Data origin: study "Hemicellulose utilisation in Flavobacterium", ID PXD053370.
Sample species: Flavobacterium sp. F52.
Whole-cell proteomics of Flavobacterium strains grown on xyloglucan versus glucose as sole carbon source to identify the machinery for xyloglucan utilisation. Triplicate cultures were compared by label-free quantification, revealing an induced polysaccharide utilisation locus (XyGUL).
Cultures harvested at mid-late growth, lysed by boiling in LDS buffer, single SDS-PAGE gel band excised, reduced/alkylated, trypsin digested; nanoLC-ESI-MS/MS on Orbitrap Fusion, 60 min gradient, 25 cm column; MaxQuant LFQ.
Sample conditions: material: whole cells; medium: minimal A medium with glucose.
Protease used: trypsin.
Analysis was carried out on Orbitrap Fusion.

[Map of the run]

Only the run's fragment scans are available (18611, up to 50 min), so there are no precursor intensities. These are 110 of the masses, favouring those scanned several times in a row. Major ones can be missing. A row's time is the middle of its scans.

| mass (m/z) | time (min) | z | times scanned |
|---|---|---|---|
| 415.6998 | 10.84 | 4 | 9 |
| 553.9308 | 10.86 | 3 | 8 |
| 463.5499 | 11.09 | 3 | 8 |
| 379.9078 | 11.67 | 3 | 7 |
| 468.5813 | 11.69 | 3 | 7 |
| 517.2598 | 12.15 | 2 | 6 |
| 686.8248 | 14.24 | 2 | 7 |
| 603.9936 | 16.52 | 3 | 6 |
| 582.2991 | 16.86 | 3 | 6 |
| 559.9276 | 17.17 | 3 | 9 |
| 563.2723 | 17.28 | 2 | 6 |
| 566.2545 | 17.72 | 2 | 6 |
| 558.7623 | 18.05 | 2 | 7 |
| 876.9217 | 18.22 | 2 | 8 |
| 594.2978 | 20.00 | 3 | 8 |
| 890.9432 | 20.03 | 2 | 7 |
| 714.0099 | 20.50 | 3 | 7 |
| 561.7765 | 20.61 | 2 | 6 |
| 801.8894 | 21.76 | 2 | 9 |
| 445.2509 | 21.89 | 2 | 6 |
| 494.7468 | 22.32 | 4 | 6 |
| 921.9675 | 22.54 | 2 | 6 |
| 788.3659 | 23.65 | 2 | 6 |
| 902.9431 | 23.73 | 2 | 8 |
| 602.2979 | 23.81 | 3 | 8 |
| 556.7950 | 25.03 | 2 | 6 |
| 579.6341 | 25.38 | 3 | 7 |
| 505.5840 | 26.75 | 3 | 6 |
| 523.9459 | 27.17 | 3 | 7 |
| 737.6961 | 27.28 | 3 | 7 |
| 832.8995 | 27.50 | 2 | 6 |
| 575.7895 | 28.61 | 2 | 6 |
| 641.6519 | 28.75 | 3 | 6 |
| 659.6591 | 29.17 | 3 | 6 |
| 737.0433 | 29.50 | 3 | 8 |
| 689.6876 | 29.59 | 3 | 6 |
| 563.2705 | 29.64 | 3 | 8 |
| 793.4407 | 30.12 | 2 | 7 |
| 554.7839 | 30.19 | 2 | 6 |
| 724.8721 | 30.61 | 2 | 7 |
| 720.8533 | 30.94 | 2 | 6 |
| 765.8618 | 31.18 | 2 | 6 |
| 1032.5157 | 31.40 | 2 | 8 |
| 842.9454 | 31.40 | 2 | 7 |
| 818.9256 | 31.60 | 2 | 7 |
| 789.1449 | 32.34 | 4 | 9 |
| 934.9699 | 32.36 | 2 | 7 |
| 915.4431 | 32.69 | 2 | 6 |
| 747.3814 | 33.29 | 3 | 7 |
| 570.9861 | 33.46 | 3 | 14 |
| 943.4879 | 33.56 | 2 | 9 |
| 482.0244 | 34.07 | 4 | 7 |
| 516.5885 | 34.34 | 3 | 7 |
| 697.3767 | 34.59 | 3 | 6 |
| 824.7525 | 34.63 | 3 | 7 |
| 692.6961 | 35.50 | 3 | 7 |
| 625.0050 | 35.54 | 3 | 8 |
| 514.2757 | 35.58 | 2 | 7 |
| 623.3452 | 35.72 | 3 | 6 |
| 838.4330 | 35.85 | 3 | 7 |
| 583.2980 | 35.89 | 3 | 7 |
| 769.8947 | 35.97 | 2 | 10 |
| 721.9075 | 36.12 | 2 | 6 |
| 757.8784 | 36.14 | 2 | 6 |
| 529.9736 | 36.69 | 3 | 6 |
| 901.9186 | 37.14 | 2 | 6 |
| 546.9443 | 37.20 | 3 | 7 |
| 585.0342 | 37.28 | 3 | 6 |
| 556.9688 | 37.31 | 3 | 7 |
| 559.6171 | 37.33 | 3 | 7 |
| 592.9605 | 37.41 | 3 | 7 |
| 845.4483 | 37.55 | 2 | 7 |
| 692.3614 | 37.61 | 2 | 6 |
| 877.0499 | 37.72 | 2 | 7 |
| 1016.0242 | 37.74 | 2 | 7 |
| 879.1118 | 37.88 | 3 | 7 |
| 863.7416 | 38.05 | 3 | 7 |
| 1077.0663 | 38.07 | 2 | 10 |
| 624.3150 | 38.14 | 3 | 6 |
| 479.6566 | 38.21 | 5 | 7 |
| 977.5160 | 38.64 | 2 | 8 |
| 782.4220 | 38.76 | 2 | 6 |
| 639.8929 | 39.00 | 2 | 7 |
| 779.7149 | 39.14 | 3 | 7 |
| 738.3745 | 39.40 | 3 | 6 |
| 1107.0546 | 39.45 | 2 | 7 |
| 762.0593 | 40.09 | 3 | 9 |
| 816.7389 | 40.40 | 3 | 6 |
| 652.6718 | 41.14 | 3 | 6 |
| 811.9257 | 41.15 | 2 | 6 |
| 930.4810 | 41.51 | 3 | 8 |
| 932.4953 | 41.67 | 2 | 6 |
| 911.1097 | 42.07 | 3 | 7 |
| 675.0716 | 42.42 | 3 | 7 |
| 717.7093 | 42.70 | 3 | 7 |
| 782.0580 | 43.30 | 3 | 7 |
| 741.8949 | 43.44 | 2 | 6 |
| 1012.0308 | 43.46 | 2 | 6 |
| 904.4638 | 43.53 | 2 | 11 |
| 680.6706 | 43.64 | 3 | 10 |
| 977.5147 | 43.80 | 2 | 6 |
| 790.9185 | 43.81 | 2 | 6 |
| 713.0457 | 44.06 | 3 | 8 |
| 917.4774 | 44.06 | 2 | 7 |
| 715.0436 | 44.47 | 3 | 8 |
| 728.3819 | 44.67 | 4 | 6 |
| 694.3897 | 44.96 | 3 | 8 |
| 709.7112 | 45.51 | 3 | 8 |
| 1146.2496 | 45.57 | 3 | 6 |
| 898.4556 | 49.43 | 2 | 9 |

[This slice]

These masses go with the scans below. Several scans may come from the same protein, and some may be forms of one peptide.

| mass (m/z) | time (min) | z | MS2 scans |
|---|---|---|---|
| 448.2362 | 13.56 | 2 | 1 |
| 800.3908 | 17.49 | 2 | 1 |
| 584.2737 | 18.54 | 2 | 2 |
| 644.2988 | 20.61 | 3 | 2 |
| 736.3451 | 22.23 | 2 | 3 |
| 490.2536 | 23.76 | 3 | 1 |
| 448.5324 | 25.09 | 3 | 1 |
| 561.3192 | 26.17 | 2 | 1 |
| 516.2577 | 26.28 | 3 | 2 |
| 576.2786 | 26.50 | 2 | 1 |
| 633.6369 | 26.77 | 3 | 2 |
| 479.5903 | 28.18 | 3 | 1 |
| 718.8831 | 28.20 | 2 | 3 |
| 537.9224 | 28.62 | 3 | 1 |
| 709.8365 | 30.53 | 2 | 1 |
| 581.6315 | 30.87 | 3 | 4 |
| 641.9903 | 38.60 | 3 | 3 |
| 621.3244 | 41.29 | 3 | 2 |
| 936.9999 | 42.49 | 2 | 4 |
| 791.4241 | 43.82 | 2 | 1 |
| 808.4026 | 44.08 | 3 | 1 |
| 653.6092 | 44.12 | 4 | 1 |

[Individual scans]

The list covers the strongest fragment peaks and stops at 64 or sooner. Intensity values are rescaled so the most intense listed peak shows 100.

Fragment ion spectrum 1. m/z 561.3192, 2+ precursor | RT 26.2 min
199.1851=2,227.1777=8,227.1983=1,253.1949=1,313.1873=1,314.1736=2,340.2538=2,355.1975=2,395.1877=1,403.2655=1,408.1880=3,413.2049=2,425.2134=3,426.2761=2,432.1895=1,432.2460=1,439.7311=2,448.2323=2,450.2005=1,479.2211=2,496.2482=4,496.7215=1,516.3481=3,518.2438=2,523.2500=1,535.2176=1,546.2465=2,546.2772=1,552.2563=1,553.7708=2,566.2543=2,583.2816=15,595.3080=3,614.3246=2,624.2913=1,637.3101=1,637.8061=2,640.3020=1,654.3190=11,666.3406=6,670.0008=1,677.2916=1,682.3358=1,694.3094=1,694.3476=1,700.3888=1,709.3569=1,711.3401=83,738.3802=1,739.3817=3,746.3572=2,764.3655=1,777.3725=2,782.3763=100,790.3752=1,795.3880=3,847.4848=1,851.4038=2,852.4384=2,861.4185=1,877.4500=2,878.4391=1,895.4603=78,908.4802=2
Identified fragments:
y3 +YSR: 425.2134
y4 +A: 496.2482
y5 +S: 583.2816
y6 +A: 654.3190
y7 +G: 711.3401
y8 +A: 782.3763
y9 +I: 895.4603
y9²⁺: 448.2323
b2 +LI: 227.1777
y3-NH3: 408.1880
y4-NH3: 479.2211
y5-NH3: 566.2543
y7-NH3: 694.3094
y8-H2O: 764.3655
y9-H2O: 877.4500
y9-NH3: 878.4391
int IAGA: 313.1873
Hits:
1. LIIAGASAYSR	0.75
2. IIIAGASAYSR	0.25
The sequence fits with Ile and with Leu.
Another precursor seems to contribute: TNIEAYVDAK/2 at m/z 562.29, with y4 432.2460, y5 595.3080, y6 666.3406, y7 795.3880

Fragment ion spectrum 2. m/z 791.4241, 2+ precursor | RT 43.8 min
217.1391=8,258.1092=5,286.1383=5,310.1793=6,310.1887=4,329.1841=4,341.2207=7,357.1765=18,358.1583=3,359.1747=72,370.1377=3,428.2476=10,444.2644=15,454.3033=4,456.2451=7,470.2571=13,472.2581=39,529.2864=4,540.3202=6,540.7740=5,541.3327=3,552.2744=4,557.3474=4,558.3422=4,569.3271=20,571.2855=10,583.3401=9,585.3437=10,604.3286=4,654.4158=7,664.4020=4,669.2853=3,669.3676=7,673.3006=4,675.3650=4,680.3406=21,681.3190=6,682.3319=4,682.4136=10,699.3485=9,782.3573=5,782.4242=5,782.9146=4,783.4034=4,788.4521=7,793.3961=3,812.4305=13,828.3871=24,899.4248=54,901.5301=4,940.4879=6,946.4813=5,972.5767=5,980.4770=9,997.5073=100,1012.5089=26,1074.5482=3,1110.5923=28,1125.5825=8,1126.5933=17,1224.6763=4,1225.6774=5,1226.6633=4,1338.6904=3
Identified fragments:
y4: 552.2744
y5 +E: 681.3190
y6 +F: 828.3871
y7 +A: 899.4248
y8 +L: 1012.5089
y9 +L: 1125.5825
b4: 357.1765
b5 +V: 456.2451
b6 +L: 569.3271
b7 +L: 682.4136
b7-H2O: 664.4020
a4: 329.1841
a5: 428.2476
a6: 541.3327
a7: 654.4158
int AGE: 258.1092
int GEV: 286.1383
y9 iso1: 1126.5933
Hits:
1. VAGEVLLAFETEFR isolated at M+1	0.90

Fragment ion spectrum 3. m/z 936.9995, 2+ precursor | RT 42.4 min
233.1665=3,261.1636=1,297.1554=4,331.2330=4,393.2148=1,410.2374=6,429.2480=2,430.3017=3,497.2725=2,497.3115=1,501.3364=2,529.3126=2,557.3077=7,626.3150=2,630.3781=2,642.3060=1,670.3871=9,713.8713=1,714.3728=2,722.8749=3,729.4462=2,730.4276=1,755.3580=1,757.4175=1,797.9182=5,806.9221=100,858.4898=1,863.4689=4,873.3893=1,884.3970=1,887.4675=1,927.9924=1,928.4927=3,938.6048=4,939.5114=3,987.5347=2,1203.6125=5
Identified fragments:
y3 +IAK: 331.2330
y4 +V: 430.3017
y5 +A: 501.3364
y6 +E: 630.3781
y7 +V: 729.4462
y8 +E: 858.4898
y9 +E: 987.5347
y11 +SE: 1203.6125
y13²⁺ +QL: 722.8749
y15²⁺ +PA: 806.9221
y16²⁺ +L: 863.4689
b2 +FL: 261.1636
b4 +PA: 429.2480
b5 +Q: 557.3077
b6 +L: 670.3871
b7 +S: 757.4175
y13-H2O²⁺: 713.8713
y13-NH3²⁺: 714.3728
y15-H2O²⁺: 797.9182
a2: 233.1665
a5: 529.3126
prec-H2O²⁺: 927.9924
prec-NH3²⁺: 928.4927
int PAQ: 297.1554
int LPAQ: 410.2374
int PAQLS: 497.2725
int PAQLSE: 626.3150
Hits:
1. FLPAQLSEEEVEAVIAK	0.99

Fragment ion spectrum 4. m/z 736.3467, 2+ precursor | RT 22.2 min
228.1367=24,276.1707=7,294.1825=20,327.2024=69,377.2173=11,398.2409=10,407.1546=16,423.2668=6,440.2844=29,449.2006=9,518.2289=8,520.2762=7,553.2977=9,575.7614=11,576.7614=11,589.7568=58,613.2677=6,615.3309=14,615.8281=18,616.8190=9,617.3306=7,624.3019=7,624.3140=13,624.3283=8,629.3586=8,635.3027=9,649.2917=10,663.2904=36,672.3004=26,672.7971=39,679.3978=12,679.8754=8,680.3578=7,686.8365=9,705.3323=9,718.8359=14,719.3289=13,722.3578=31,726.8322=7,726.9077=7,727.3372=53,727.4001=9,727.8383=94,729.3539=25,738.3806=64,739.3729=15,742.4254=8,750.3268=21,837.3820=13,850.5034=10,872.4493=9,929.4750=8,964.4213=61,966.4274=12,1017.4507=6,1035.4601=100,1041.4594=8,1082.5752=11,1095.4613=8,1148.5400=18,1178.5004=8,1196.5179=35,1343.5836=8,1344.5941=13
Identified fragments:
y2 +FK: 294.1825
y6: 722.3578
y7 +D: 837.3820
y8 +E: 966.4274
y9 +E: 1095.4613
y10 +T: 1196.5179
y11 +F: 1343.5836
y11²⁺: 672.3004
b2 +KF: 276.1707
b3 +T: 377.2173
b5 +EE: 635.3027
b6 +D: 750.3268
b9 +GSF: 1041.4594
b10 +H: 1178.5004
b10²⁺: 589.7568
b11²⁺ +F: 663.2904
y6-NH3: 705.3323
prec-H2O²⁺: 727.3372
prec-NH3²⁺: 727.8383
int DGSF: 407.1546
y11²⁺ iso1: 672.7971
y11 iso1: 1344.5941
Hits:
1. KFTEEDGSFHFK	0.99

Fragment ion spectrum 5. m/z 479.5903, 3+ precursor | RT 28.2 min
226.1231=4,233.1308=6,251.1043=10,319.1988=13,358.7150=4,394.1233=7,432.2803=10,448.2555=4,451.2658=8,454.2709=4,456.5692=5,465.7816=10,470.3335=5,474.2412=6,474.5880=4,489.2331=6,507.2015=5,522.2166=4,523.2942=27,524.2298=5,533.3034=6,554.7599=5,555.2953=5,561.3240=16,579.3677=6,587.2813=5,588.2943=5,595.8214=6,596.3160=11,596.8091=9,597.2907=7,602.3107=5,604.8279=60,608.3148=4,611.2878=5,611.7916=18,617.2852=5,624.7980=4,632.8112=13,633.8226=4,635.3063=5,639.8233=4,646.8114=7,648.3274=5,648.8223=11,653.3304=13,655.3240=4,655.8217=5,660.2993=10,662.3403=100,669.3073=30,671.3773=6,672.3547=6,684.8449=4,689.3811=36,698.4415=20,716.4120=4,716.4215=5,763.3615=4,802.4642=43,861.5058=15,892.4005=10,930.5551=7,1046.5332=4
Identified fragments:
y3 +ATK: 319.1988
y4 +I: 432.2803
y5 +E: 561.3240
y6 +Q: 689.3811
y7 +I: 802.4642
y8 +K: 930.5551
y8²⁺: 465.7816
y9²⁺ +D: 523.2942
y10²⁺ +Y: 604.8279
y11²⁺ +D: 662.3403
b4: 507.2015
b5 +K: 635.3063
y6-H2O: 671.3773
y6-NH3: 672.3547
y10-H2O²⁺: 595.8214
y10-NH3²⁺: 596.3160
y11-H2O²⁺: 653.3304
b5-H2O: 617.2852
int DYD: 394.1233
int DYDK: 522.2166
Hits:
1. LDYDKIQEIATK	0.99

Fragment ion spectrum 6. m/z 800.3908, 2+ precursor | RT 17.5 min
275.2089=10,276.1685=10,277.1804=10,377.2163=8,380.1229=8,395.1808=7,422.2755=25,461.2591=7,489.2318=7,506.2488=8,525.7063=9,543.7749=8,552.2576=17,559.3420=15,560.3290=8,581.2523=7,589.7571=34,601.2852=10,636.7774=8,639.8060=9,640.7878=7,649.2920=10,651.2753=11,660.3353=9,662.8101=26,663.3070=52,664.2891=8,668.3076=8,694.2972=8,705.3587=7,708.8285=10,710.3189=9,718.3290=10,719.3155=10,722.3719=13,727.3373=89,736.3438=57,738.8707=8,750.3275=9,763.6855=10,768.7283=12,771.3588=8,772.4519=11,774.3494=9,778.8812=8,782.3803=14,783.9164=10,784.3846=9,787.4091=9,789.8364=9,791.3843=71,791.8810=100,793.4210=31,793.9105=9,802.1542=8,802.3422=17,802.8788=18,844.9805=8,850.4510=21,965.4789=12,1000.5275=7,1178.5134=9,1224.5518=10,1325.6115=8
Compared with scan 4, this peptide measures about 128.09 Da heavier. The peaks in common include scan 4's b2, b3, b6, b10 and b10²⁺. Moved by the same mass, divided by the ion's charge: that scan's b11²⁺ to 727.3373 (b12²⁺ here), y2 to 422.2755 (y3 here), y6 to 850.4510 (y7 here), y7 to 965.4789 (y8 here), y11²⁺ to 736.3438 (y12²⁺ here).
Identified fragments:
y2 +KK: 275.2089
y3 +F: 422.2755
y7: 850.4510
y8 +D: 965.4789
y11²⁺ +TEE: 662.8101
y12²⁺ +F: 736.3438
b2 +KF: 276.1685
b3 +T: 377.2163
b6 +EED: 750.3275
b10: 1178.5134
b10²⁺: 589.7571
b12²⁺ +FK: 727.3373
b4-NH3: 489.2318
b12-H2O²⁺: 718.3290
prec-H2O²⁺: 791.3843
prec-NH3²⁺: 791.8810
Hits:
1. KFTEEDGSFHFKK	0.99

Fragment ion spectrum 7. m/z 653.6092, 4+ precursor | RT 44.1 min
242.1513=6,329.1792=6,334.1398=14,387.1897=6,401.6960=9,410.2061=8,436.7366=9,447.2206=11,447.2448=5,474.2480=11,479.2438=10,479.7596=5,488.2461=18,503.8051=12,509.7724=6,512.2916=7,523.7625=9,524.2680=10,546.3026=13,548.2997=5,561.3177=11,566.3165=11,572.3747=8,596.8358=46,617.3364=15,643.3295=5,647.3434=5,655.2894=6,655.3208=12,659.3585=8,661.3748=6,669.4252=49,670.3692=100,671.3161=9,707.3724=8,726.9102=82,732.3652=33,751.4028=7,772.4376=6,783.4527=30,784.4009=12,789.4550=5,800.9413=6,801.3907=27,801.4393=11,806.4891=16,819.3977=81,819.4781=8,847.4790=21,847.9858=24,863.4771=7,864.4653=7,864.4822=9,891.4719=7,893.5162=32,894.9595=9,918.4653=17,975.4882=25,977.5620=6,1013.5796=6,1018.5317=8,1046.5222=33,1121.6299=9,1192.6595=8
Identified fragments:
y6: 572.3747
y7 +P: 669.4252
y8 +H: 806.4891
y9 +S: 893.5162
y10²⁺ +I: 503.8051
y11 +D: 1121.6299
y11²⁺: 561.3177
y12 +A: 1192.6595
y12²⁺: 596.8358
b4: 546.3026
b5 +A: 617.3364
b6 +D: 732.3652
b7 +S: 819.3977
b7²⁺: 410.2061
b8 +V: 918.4653
b9 +G: 975.4882
b9²⁺: 488.2461
b10 +A: 1046.5222
b10²⁺: 523.7625
y8-NH3: 789.4550
b7-H2O: 801.3907
b9-H2O²⁺: 479.2438
a10: 1018.5317
int GAI: 242.1513
b10²⁺ iso1: 524.2680
Hits:
1. FREIADSVGAILM(+15.99)ADISHPAGLIAK	0.90

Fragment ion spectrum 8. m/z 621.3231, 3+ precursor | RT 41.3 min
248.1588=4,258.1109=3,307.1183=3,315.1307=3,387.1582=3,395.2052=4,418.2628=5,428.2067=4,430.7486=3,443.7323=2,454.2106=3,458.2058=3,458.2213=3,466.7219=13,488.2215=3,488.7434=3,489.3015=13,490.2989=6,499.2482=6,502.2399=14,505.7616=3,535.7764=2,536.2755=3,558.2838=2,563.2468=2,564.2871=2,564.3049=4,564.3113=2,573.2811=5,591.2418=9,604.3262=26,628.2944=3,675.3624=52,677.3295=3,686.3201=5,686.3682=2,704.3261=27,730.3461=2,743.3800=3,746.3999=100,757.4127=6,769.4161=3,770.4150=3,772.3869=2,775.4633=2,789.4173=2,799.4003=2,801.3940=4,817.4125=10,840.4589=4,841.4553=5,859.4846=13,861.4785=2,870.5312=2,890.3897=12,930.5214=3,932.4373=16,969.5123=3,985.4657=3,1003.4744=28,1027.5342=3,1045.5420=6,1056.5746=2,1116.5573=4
Identified fragments:
y2 +TK: 248.1588
y4 +GI: 418.2628
y5 +A: 489.3015
y6 +D: 604.3262
y7 +A: 675.3624
y8 +A: 746.3999
y9 +I: 859.4846
y10 +A: 930.5214
y11 +D: 1045.5420
b10²⁺: 558.2838
y11-H2O: 1027.5342
b6-NH3: 686.3201
b7-NH3: 799.4003
b9-NH3: 985.4657
int ADAG: 315.1307
Hits:
1. MNKSELIDAIAADAGITK isolated at M+1	0.90

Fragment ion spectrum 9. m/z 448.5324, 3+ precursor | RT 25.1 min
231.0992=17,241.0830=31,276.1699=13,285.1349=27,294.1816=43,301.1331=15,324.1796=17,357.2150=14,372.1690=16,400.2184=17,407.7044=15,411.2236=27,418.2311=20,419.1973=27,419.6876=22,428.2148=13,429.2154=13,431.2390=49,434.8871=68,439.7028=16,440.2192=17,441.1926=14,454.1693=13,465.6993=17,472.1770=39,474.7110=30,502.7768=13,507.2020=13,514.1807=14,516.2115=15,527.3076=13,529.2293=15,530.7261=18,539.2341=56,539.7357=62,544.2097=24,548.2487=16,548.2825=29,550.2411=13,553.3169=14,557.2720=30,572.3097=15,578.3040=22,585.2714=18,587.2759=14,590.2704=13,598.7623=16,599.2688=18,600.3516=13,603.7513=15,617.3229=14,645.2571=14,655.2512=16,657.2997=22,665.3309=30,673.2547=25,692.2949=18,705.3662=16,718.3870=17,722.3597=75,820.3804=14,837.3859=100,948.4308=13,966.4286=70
Relative to scan 4, this peptide measures about 128.10 Da lighter. Recurring here: that scan's y2, y6, y7 and y8. Shifted by that mass: that scan's b5 to 507.2020 (b4 here).
Identified fragments:
y2 +FK: 294.1816
y3 +H: 431.2390
y4 +F: 578.3040
y6 +GS: 722.3597
y7 +D: 837.3859
y7²⁺: 419.1973
y8 +E: 966.4286
y10²⁺ +TE: 598.7623
b4: 507.2020
y2-H2O: 276.1699
y8-H2O²⁺: 474.7110
y9-H2O²⁺: 539.2341
int FH: 285.1349
y9-H2O²⁺ iso1: 539.7357
y10²⁺ iso1: 599.2688
Hits:
1. FTEEDGSFHFK	0.99

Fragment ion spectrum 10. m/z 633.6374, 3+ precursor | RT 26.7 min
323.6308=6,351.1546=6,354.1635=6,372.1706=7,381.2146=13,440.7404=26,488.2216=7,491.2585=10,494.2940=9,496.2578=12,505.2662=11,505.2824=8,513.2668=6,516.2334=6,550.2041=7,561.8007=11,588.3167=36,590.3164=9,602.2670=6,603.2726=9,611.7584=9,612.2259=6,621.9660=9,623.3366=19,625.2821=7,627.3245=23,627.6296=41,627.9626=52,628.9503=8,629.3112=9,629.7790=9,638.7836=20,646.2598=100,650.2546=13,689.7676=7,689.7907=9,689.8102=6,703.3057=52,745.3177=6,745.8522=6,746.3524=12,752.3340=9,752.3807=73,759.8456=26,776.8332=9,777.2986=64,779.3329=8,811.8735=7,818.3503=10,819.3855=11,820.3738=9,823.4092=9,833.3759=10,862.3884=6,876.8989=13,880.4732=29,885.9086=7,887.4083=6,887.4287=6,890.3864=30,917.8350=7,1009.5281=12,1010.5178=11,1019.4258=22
Identified fragments:
y3 +FSK: 381.2146
y4 +I: 494.2940
y5 +E: 623.3366
y6 +E: 752.3807
y7 +K: 880.4732
y7²⁺: 440.7404
y8 +E: 1009.5281
y8²⁺: 505.2662
y9²⁺ +L: 561.8007
y10²⁺ +M: 627.3245
b5: 646.2598
b5²⁺: 323.6308
b6 +M: 777.2986
b7 +L: 890.3864
b8 +E: 1019.4258
b10²⁺ +KE: 638.7836
b11²⁺ +E: 703.3057
b12²⁺ +I: 759.8456
b13²⁺ +F: 833.3759
b14²⁺ +S: 876.8989
y8-H2O²⁺: 496.2578
b10-H2O²⁺: 629.7790
a7: 862.3884
prec-H2O³⁺: 627.6296
prec-NH3³⁺: 627.9626
Hits:
1. MRENDMLEKEEIFSK	0.99

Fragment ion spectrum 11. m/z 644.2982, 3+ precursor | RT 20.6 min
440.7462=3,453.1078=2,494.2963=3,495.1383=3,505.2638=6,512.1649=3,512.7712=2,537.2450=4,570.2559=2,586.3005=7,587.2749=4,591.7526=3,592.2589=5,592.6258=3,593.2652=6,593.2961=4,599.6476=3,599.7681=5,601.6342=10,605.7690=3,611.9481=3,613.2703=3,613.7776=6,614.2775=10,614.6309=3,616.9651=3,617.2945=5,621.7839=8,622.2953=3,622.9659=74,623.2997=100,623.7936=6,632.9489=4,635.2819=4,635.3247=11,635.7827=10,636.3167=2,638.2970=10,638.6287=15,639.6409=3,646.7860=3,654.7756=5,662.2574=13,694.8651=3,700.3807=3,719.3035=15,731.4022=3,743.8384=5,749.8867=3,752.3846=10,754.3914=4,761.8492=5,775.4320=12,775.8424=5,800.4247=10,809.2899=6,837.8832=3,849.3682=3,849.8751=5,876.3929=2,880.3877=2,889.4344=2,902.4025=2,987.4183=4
Against scan 10, this peptide measures about 31.98 Da heavier. Shared peaks include scan 10's y4, y6, y7²⁺ and y8²⁺. Moved by the same mass, divided by the ion's charge: that scan's b6 to 809.2899, b10²⁺ to 654.7756, b11²⁺ to 719.3035, b12²⁺ to 775.8424, b13²⁺ to 849.3682.
Identified fragments:
y4: 494.2963
y6 +EE: 752.3846
y7²⁺ +K: 440.7462
y8²⁺ +E: 505.2638
y10²⁺ +M(+15.99)L: 635.3247
b5: 662.2574
b6 +M(+15.99): 809.2899
b10²⁺: 654.7756
b11²⁺ +E: 719.3035
b12²⁺ +I: 775.8424
b13²⁺ +F: 849.3682
b8-CH4SO: 987.4183
prec-CH4SO³⁺: 622.9659
prec-H2O³⁺: 638.2970
prec-NH3³⁺: 638.6287
prec-CH4SO³⁺ iso1: 623.2997
b13²⁺ iso1: 849.8751
Hits:
1. M(+15.99)RENDM(+15.99)LEKEEIFSK	0.99

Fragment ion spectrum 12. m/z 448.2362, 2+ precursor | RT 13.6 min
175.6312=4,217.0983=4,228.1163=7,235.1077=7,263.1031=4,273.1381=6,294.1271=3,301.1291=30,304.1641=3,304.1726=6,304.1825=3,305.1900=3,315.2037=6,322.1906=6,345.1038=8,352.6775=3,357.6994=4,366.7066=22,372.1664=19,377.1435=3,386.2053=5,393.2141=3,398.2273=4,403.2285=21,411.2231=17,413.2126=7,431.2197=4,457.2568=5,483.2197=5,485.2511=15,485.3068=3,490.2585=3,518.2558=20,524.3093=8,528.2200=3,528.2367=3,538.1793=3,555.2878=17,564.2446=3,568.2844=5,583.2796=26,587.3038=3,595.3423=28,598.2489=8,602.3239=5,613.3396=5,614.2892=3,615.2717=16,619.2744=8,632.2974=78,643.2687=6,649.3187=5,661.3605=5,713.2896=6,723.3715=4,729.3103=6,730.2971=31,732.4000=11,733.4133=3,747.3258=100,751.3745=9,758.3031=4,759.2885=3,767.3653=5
Identified fragments:
y3 +YTK: 411.2231
y4 +L: 524.3093
y5 +A: 595.3423
y6 +H: 732.4000
y6²⁺: 366.7066
b2 +YH: 301.1291
b3 +A: 372.1664
b4 +L: 485.2511
y3-H2O: 393.2141
y6-H2O²⁺: 357.6994
a2: 273.1381
a4: 457.2568
Hits:
1. YHALYTK	0.95
Another precursor seems to contribute: FDNDVER/2 at m/z 447.70, with b2 263.1031, b3 377.1435, y3 403.2285, y4 518.2558, y5 632.2974, y6 747.3258

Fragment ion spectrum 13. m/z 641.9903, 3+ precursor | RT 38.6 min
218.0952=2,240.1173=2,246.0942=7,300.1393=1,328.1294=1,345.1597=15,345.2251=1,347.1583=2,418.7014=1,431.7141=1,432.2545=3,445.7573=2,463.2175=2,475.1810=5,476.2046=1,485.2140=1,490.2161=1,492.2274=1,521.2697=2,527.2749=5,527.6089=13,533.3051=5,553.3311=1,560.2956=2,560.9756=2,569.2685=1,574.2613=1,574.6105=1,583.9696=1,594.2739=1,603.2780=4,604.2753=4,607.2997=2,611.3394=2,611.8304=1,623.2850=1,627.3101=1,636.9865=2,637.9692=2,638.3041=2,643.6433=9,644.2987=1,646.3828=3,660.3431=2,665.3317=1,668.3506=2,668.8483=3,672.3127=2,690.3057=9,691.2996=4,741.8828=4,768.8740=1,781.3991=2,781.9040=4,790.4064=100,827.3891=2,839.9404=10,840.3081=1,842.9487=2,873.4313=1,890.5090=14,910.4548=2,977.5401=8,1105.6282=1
Identified fragments:
y3 +GIR: 345.2251
y4 +S: 432.2545
y5 +T: 533.3051
y6 +I: 646.3828
y8 +PF: 890.5090
y8²⁺: 445.7573
y9 +S: 977.5401
y10 +K: 1105.6282
y10²⁺: 553.3311
y12²⁺ +DD: 668.3506
y13²⁺ +F: 741.8828
y14²⁺ +P: 790.4064
y14³⁺: 527.2749
y15²⁺ +V: 839.9404
y15³⁺: 560.2956
b2 +NM: 246.0942
b3 +V: 345.1597
y14-H2O²⁺: 781.3991
y14-NH3²⁺: 781.9040
b3-NH3: 328.1294
a2: 218.0952
int PFDD: 475.1810
int PFDDK: 603.2780
int PFDDKS: 690.3057
y12²⁺ iso1: 668.8483
Hits:
1. NMVPFDDKSPFITSGIR	0.99

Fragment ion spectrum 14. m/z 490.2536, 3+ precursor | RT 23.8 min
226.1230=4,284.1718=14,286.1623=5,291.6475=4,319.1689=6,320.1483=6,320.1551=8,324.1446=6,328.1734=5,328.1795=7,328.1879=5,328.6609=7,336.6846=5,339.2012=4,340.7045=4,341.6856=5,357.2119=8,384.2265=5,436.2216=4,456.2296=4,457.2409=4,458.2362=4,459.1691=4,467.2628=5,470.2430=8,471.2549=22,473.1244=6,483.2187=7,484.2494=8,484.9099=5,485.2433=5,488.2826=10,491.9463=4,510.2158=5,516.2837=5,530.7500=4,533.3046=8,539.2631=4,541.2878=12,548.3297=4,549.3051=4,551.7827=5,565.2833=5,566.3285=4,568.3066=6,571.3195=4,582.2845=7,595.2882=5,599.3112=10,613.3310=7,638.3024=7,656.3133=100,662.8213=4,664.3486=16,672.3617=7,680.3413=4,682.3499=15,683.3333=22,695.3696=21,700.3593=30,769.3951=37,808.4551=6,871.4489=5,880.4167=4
Identified fragments:
y2 +HK: 284.1718
y3 +W: 470.2430
y4 +A: 541.2878
y5 +D: 656.3133
y5²⁺: 328.6609
y6 +L: 769.3951
b3 +DKI: 357.2119
b4 +N: 471.2549
b5 +Q: 599.3112
b6 +T: 700.3593
y5-H2O: 638.3024
y5-NH3²⁺: 320.1483
b3-H2O: 339.2012
b5-NH3: 582.2845
b5-NH3²⁺: 291.6475
b6-H2O: 682.3499
b6-NH3: 683.3333
b8-NH3²⁺: 456.2296
a5: 571.3195
a6: 672.3617
prec-H2O³⁺: 484.2494
int WH: 324.1446
int INQT: 457.2409
Hits:
1. DKINQTLDAWHK	0.99

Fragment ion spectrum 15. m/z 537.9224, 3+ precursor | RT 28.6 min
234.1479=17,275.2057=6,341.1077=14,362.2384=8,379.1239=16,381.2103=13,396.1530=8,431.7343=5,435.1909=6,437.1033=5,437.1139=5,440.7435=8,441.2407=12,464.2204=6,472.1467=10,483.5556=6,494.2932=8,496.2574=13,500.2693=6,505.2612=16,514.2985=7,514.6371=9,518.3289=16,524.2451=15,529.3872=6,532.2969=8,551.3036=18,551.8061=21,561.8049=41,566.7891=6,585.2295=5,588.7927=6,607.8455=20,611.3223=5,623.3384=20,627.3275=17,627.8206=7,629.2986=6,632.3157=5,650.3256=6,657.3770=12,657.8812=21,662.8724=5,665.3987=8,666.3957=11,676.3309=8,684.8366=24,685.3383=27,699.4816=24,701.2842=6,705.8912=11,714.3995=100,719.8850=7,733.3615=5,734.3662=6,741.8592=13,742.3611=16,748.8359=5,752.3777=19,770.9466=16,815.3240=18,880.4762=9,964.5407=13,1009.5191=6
Against scan 10, the neutral mass is about 287.14 Da lighter. Shared peaks include that scan's y5, y6, y7, y7²⁺, y8, y8²⁺, y9²⁺ and y10²⁺.
Identified fragments:
y2 +SK: 234.1479
y3 +F: 381.2103
y4 +I: 494.2932
y5 +E: 623.3384
y6 +E: 752.3777
y7 +K: 880.4762
y7²⁺: 440.7435
y8 +E: 1009.5191
y8²⁺: 505.2612
y9²⁺ +L: 561.8049
y10²⁺ +M: 627.3275
y11²⁺ +D: 684.8366
y12²⁺ +N: 741.8592
y6-H2O: 734.3662
y7-H2O²⁺: 431.7343
y8-H2O²⁺: 496.2574
y11-NH3²⁺: 676.3309
b3-H2O: 341.1077
b4-H2O: 472.1467
b5-H2O: 585.2295
int LEKE: 500.2693
y11²⁺ iso1: 685.3383
y12²⁺ iso1: 742.3611
Hits:
1. ENDMLEKEEIFSK	0.99

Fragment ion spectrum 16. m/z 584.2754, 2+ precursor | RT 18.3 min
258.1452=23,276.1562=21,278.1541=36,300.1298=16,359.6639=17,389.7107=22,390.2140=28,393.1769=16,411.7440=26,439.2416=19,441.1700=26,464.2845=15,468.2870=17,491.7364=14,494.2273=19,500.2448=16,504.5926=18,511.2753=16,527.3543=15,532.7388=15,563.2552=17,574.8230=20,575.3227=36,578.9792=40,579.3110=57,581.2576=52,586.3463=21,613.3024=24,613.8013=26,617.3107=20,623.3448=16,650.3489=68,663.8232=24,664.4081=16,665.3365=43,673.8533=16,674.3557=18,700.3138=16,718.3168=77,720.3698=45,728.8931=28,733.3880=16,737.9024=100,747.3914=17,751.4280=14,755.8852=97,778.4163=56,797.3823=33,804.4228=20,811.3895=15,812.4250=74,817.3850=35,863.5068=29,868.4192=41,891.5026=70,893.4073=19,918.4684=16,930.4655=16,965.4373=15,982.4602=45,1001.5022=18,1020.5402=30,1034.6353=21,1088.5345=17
Identified fragments:
y4: 464.2845
y5 +D: 579.3110
y6 +A: 650.3489
y7 +M(+15.99): 797.3823
y8 +A: 868.4192
y9 +N: 982.4602
y9²⁺: 491.7364
b3 +NAN: 300.1298
y7-CH4SO: 733.3880
y8-CH4SO: 804.4228
y9-CH4SO: 918.4684
y9-NH3: 965.4373
Hits:
1. NANAM(+15.99)ADAFVK	0.99

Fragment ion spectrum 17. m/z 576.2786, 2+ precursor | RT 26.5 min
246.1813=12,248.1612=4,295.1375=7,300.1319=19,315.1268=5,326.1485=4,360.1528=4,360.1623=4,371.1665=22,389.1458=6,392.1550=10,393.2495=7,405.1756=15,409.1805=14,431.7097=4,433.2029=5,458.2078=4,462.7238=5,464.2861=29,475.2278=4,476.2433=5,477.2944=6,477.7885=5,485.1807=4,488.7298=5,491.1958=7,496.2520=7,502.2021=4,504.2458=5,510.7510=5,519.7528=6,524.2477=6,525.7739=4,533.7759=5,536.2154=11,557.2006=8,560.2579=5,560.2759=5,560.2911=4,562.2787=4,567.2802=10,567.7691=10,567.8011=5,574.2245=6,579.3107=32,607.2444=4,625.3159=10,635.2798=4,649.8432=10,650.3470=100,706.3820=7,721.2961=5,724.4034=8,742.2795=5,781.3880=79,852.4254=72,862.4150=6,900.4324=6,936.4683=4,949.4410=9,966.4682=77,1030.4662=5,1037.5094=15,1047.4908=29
Compared with scan 16, the neutral mass is about 15.99 Da lighter. Recurring here: scan 16's b3, y4, y5 and y6. Shifted by that mass: scan 16's y7 to 781.3880, y8 to 852.4254, y9 to 966.4682.
Identified fragments:
y2 +VK: 246.1813
y3 +F: 393.2495
y4 +A: 464.2861
y5 +D: 579.3107
y6 +A: 650.3470
y7 +M: 781.3880
y8 +A: 852.4254
y9 +N: 966.4682
y10 +A: 1037.5094
b3 +NAN: 300.1319
b4 +A: 371.1665
b5 +M: 502.2021
y5-NH3: 562.2787
y9-NH3: 949.4410
y9-NH3²⁺: 475.2278
y10-NH3²⁺: 510.7510
b5-NH3: 485.1807
b8-NH3: 742.2795
prec-H2O²⁺: 567.2802
prec-NH3²⁺: 567.7691
int AMAD: 389.1458
int ADAF: 405.1756
Hits:
1. NANAMADAFVK	0.99

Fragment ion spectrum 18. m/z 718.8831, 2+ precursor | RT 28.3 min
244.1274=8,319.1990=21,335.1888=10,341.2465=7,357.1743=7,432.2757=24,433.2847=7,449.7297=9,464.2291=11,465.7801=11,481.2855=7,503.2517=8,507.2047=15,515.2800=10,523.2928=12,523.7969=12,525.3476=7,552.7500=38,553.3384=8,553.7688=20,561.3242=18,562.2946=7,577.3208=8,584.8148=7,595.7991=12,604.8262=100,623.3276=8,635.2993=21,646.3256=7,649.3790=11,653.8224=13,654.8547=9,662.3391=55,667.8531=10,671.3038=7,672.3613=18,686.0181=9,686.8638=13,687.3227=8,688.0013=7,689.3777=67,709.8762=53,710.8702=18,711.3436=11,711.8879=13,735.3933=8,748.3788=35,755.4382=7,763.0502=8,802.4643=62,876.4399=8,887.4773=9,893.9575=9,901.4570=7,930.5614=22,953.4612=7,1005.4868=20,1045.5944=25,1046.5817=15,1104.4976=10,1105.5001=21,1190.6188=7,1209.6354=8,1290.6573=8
Same neutral mass as scan 5, at another charge and at about the same time. The peaks in common include scan 5's y5, y6, y7, y8, y8²⁺, y9²⁺, y10²⁺ and y11²⁺.
Identified fragments:
y3 +ATK: 319.1990
y4 +I: 432.2757
y5 +E: 561.3242
y6 +Q: 689.3777
y7 +I: 802.4643
y8 +K: 930.5614
y8²⁺: 465.7801
y9 +D: 1045.5944
y9²⁺: 523.2928
y10²⁺ +Y: 604.8262
y11²⁺ +D: 662.3391
b4: 507.2047
b5 +K: 635.2993
b6 +I: 748.3788
b7 +Q: 876.4399
b8 +E: 1005.4868
b8²⁺: 503.2517
b11 +IAT: 1290.6573
y6-NH3: 672.3613
y10-H2O: 1190.6188
y11-NH3²⁺: 653.8224
prec-H2O²⁺: 709.8762
int DK: 244.1274
y9²⁺ iso1: 523.7969
Hits:
1. LDYDKIQEIATK	0.99

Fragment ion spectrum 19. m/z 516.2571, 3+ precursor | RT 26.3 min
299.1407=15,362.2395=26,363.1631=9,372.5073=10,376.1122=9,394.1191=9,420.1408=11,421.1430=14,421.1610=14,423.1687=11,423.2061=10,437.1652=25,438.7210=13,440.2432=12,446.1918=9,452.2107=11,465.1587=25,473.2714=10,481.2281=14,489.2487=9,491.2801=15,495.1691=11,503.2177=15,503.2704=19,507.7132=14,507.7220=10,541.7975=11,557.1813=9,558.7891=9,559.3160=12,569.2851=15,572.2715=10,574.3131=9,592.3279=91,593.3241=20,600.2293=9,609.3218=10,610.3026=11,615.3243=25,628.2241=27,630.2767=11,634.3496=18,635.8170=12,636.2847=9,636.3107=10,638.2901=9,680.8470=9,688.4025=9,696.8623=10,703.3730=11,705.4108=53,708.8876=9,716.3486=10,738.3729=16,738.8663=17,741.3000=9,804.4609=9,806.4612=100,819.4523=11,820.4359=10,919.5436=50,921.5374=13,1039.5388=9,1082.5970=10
Identified fragments:
y3 +SKK: 362.2395
y4 +E: 491.2801
y5 +T: 592.3279
y6 +I: 705.4108
y7 +T: 806.4612
y8 +I: 919.5436
y9 +Y: 1082.5970
y9²⁺: 541.7975
y11²⁺ +DY: 680.8470
y12²⁺ +D: 738.3729
b4: 465.1587
b5 +Y: 628.2241
b6 +I: 741.3000
y4-H2O: 473.2714
y5-H2O: 574.3131
a4: 437.1652
a5: 600.2293
int DDYY: 557.1813
Hits:
1. ADDYYITITESKK	0.99

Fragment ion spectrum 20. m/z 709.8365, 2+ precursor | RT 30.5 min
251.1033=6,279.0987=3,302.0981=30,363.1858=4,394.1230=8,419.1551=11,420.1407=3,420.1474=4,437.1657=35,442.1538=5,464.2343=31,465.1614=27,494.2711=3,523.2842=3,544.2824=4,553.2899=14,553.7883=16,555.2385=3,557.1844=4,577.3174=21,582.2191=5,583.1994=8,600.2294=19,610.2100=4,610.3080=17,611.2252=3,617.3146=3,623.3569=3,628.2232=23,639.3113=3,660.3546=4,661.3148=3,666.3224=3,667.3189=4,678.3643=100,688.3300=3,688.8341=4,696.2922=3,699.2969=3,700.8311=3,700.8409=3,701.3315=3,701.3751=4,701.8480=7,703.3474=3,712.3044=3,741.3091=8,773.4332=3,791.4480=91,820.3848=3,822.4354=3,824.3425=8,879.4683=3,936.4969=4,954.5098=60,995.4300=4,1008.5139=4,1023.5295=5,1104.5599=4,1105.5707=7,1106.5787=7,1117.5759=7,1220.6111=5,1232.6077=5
Relative to scan 19, this peptide measures about 128.09 Da lighter. Shared peaks include scan 19's b4, b5 and b6. Shifted by that mass: scan 19's y4 to 363.1858 (y3 here), y5 to 464.2343 (y4 here), y6 to 577.3174 (y5 here), y7 to 678.3643 (y6 here), y8 to 791.4480 (y7 here).
Identified fragments:
y3 +ESK: 363.1858
y4 +T: 464.2343
y5 +I: 577.3174
y6 +T: 678.3643
y7 +I: 791.4480
y8 +Y: 954.5098
y9 +Y: 1117.5759
y10 +D: 1232.6077
b3 +ADD: 302.0981
b4 +Y: 465.1614
b5 +Y: 628.2232
b6 +I: 741.3091
y6-H2O: 660.3546
y7-H2O: 773.4332
y8-H2O: 936.4969
b5-H2O: 610.2100
b7-H2O: 824.3425
a4: 437.1657
a5: 600.2294
prec-H2O²⁺: 700.8311
int DY-CO: 251.1033
int DY: 279.0987
int DDY: 394.1230
int DDYY: 557.1844
prec-H2O²⁺ iso1: 701.3315
Hits:
1. ADDYYITITESK	0.99

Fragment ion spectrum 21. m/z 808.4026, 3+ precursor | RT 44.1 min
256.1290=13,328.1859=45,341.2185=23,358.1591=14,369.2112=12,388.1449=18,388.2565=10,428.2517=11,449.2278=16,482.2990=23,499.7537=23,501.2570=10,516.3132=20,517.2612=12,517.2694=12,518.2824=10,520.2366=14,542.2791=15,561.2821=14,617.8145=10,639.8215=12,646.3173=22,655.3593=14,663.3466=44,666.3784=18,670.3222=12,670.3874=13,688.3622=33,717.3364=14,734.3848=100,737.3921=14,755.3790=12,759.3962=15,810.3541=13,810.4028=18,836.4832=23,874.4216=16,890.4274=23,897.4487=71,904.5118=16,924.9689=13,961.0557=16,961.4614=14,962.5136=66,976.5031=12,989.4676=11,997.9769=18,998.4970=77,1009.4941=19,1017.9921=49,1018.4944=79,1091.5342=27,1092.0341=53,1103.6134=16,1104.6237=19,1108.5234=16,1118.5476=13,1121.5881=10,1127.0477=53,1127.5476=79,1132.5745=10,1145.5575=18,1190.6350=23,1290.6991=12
Identified fragments:
y3 +LQK: 388.2565
y4 +Q: 516.3132
y5 +M(+15.99): 663.3466
y6 +A: 734.3848
y7 +Y: 897.4487
y7²⁺: 449.2278
y8 +T: 998.4970
y8²⁺: 499.7537
y9 +F: 1145.5575
y15²⁺: 924.9689
y17²⁺ +GE: 1017.9921
y18²⁺ +F: 1091.5342
y19²⁺ +A: 1127.0477
b7: 646.3173
b8 +L: 759.3962
b12²⁺: 639.8215
y6-CH4SO: 670.3874
y9-H2O: 1127.5476
y17-NH3²⁺: 1009.4941
y19-NH3²⁺: 1118.5476
int ALKD: 428.2517
int KDEF: 520.2366
y17²⁺ iso1: 1018.4944
y18²⁺ iso1: 1092.0341
Hits:
1. AVAFGEALKDEFFTYAM(+15.99)QLQK	0.99
Another precursor seems to contribute: SPAIIFIDEIDAVGR/2 at m/z 808.44, with b3 256.1290, b4 369.2112, b5 482.2990, y5 517.2694, y8 874.4216

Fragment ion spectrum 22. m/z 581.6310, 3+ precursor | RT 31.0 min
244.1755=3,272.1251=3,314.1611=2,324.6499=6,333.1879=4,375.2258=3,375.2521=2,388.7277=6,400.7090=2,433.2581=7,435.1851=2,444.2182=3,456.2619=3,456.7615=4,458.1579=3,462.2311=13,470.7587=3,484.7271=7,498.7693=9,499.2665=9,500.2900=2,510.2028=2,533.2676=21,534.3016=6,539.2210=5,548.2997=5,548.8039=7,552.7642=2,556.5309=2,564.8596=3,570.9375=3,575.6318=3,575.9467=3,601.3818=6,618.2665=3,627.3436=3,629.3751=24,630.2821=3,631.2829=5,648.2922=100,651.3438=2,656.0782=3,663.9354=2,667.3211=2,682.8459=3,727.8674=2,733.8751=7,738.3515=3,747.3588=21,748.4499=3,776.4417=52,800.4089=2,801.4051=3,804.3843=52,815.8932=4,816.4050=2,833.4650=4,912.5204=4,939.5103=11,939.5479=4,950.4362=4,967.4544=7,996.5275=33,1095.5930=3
Identified fragments:
y3 +TGR: 333.1879
y4 +E: 462.2311
y5 +A: 533.2676
y6 +D: 648.2922
y6²⁺: 324.6499
y7 +V: 747.3588
y8 +G: 804.3843
y9 +Y: 967.4544
y13²⁺: 733.8751
b3 +LYR: 433.2581
b5 +PV: 629.3751
b6 +F: 776.4417
b6²⁺: 388.7277
b7 +Y: 939.5103
b8 +G: 996.5275
b8²⁺: 498.7693
b9 +V: 1095.5930
b9²⁺: 548.2997
y4-H2O: 444.2182
y6-H2O: 630.2821
y9-NH3: 950.4362
a5: 601.3818
a6: 748.4499
prec-H2O³⁺: 575.6318
prec-NH3³⁺: 575.9467
int GVD: 272.1251
int YGVD: 435.1851
b8²⁺ iso1: 499.2665
Hits:
1. LYRPVFYGVDAETGR	0.99

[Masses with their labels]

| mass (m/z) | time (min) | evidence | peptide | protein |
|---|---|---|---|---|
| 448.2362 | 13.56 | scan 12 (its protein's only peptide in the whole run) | YHALYTK | Lipoprotein (A0AAC9D583) (rests on one peptide) |
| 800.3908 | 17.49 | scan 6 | KFTEEDGSFHFKK | DNA-binding protein (A0AAC9CWY9) |
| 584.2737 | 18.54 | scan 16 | NANAM(+15.99)ADAFVK | glyA |
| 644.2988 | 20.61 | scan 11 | M(+15.99)RENDM(+15.99)LEKEEIFSK | DNA-binding protein (A0AAC9CWY9) |
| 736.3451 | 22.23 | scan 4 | KFTEEDGSFHFK | DNA-binding protein (A0AAC9CWY9) |
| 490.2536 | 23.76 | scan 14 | DKINQTLDAWHK | - |
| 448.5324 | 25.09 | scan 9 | FTEEDGSFHFK | DNA-binding protein (A0AAC9CWY9) |
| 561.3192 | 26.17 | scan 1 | LIIAGASAYSR (I or L uncertain) | glyA |
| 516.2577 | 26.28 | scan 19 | ADDYYITITESKK | DNA-binding protein (A0AAC9CWY9) |
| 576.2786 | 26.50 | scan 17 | NANAMADAFVK | glyA |
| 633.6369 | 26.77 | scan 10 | MRENDMLEKEEIFSK | DNA-binding protein (A0AAC9CWY9) |
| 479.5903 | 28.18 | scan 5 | LDYDKIQEIATK | glyA |
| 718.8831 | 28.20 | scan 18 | LDYDKIQEIATK | glyA |
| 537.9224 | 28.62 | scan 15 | ENDMLEKEEIFSK | DNA-binding protein (A0AAC9CWY9) |
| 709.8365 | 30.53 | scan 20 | ADDYYITITESK | DNA-binding protein (A0AAC9CWY9) |
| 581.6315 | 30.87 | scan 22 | LYRPVFYGVDAETGR | glyA |
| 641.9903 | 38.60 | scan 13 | NMVPFDDKSPFITSGIR | glyA |
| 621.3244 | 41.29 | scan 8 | MNKSELIDAIAADAGITK isolated at M+1 | hupB |
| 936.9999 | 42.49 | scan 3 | FLPAQLSEEEVEAVIAK | - |
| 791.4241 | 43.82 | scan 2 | VAGEVLLAFETEFR isolated at M+1 | rpsF |
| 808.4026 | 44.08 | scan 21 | AVAFGEALKDEFFTYAM(+15.99)QLQK | glyA |
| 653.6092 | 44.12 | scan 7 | FREIADSVGAILM(+15.99)ADISHPAGLIAK | a variant or close relative of glyA |

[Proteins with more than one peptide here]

- Scans 1, 5, 7, 13, 16, 17, 18, 21 and 22: 7 peptides of Serine hydroxymethyltransferase (glyA, A0AAC9GLK1, Flavobacterium anhuiense) or of its close relatives.
- Scans 4, 6, 9, 10, 11, 15, 19 and 20: 7 peptides of DNA-binding protein (BB050_00445, A0AAC9CWY9, Flavobacterium anhuiense). These scans cover residues 6-20 and 38-62 of its 127 residues.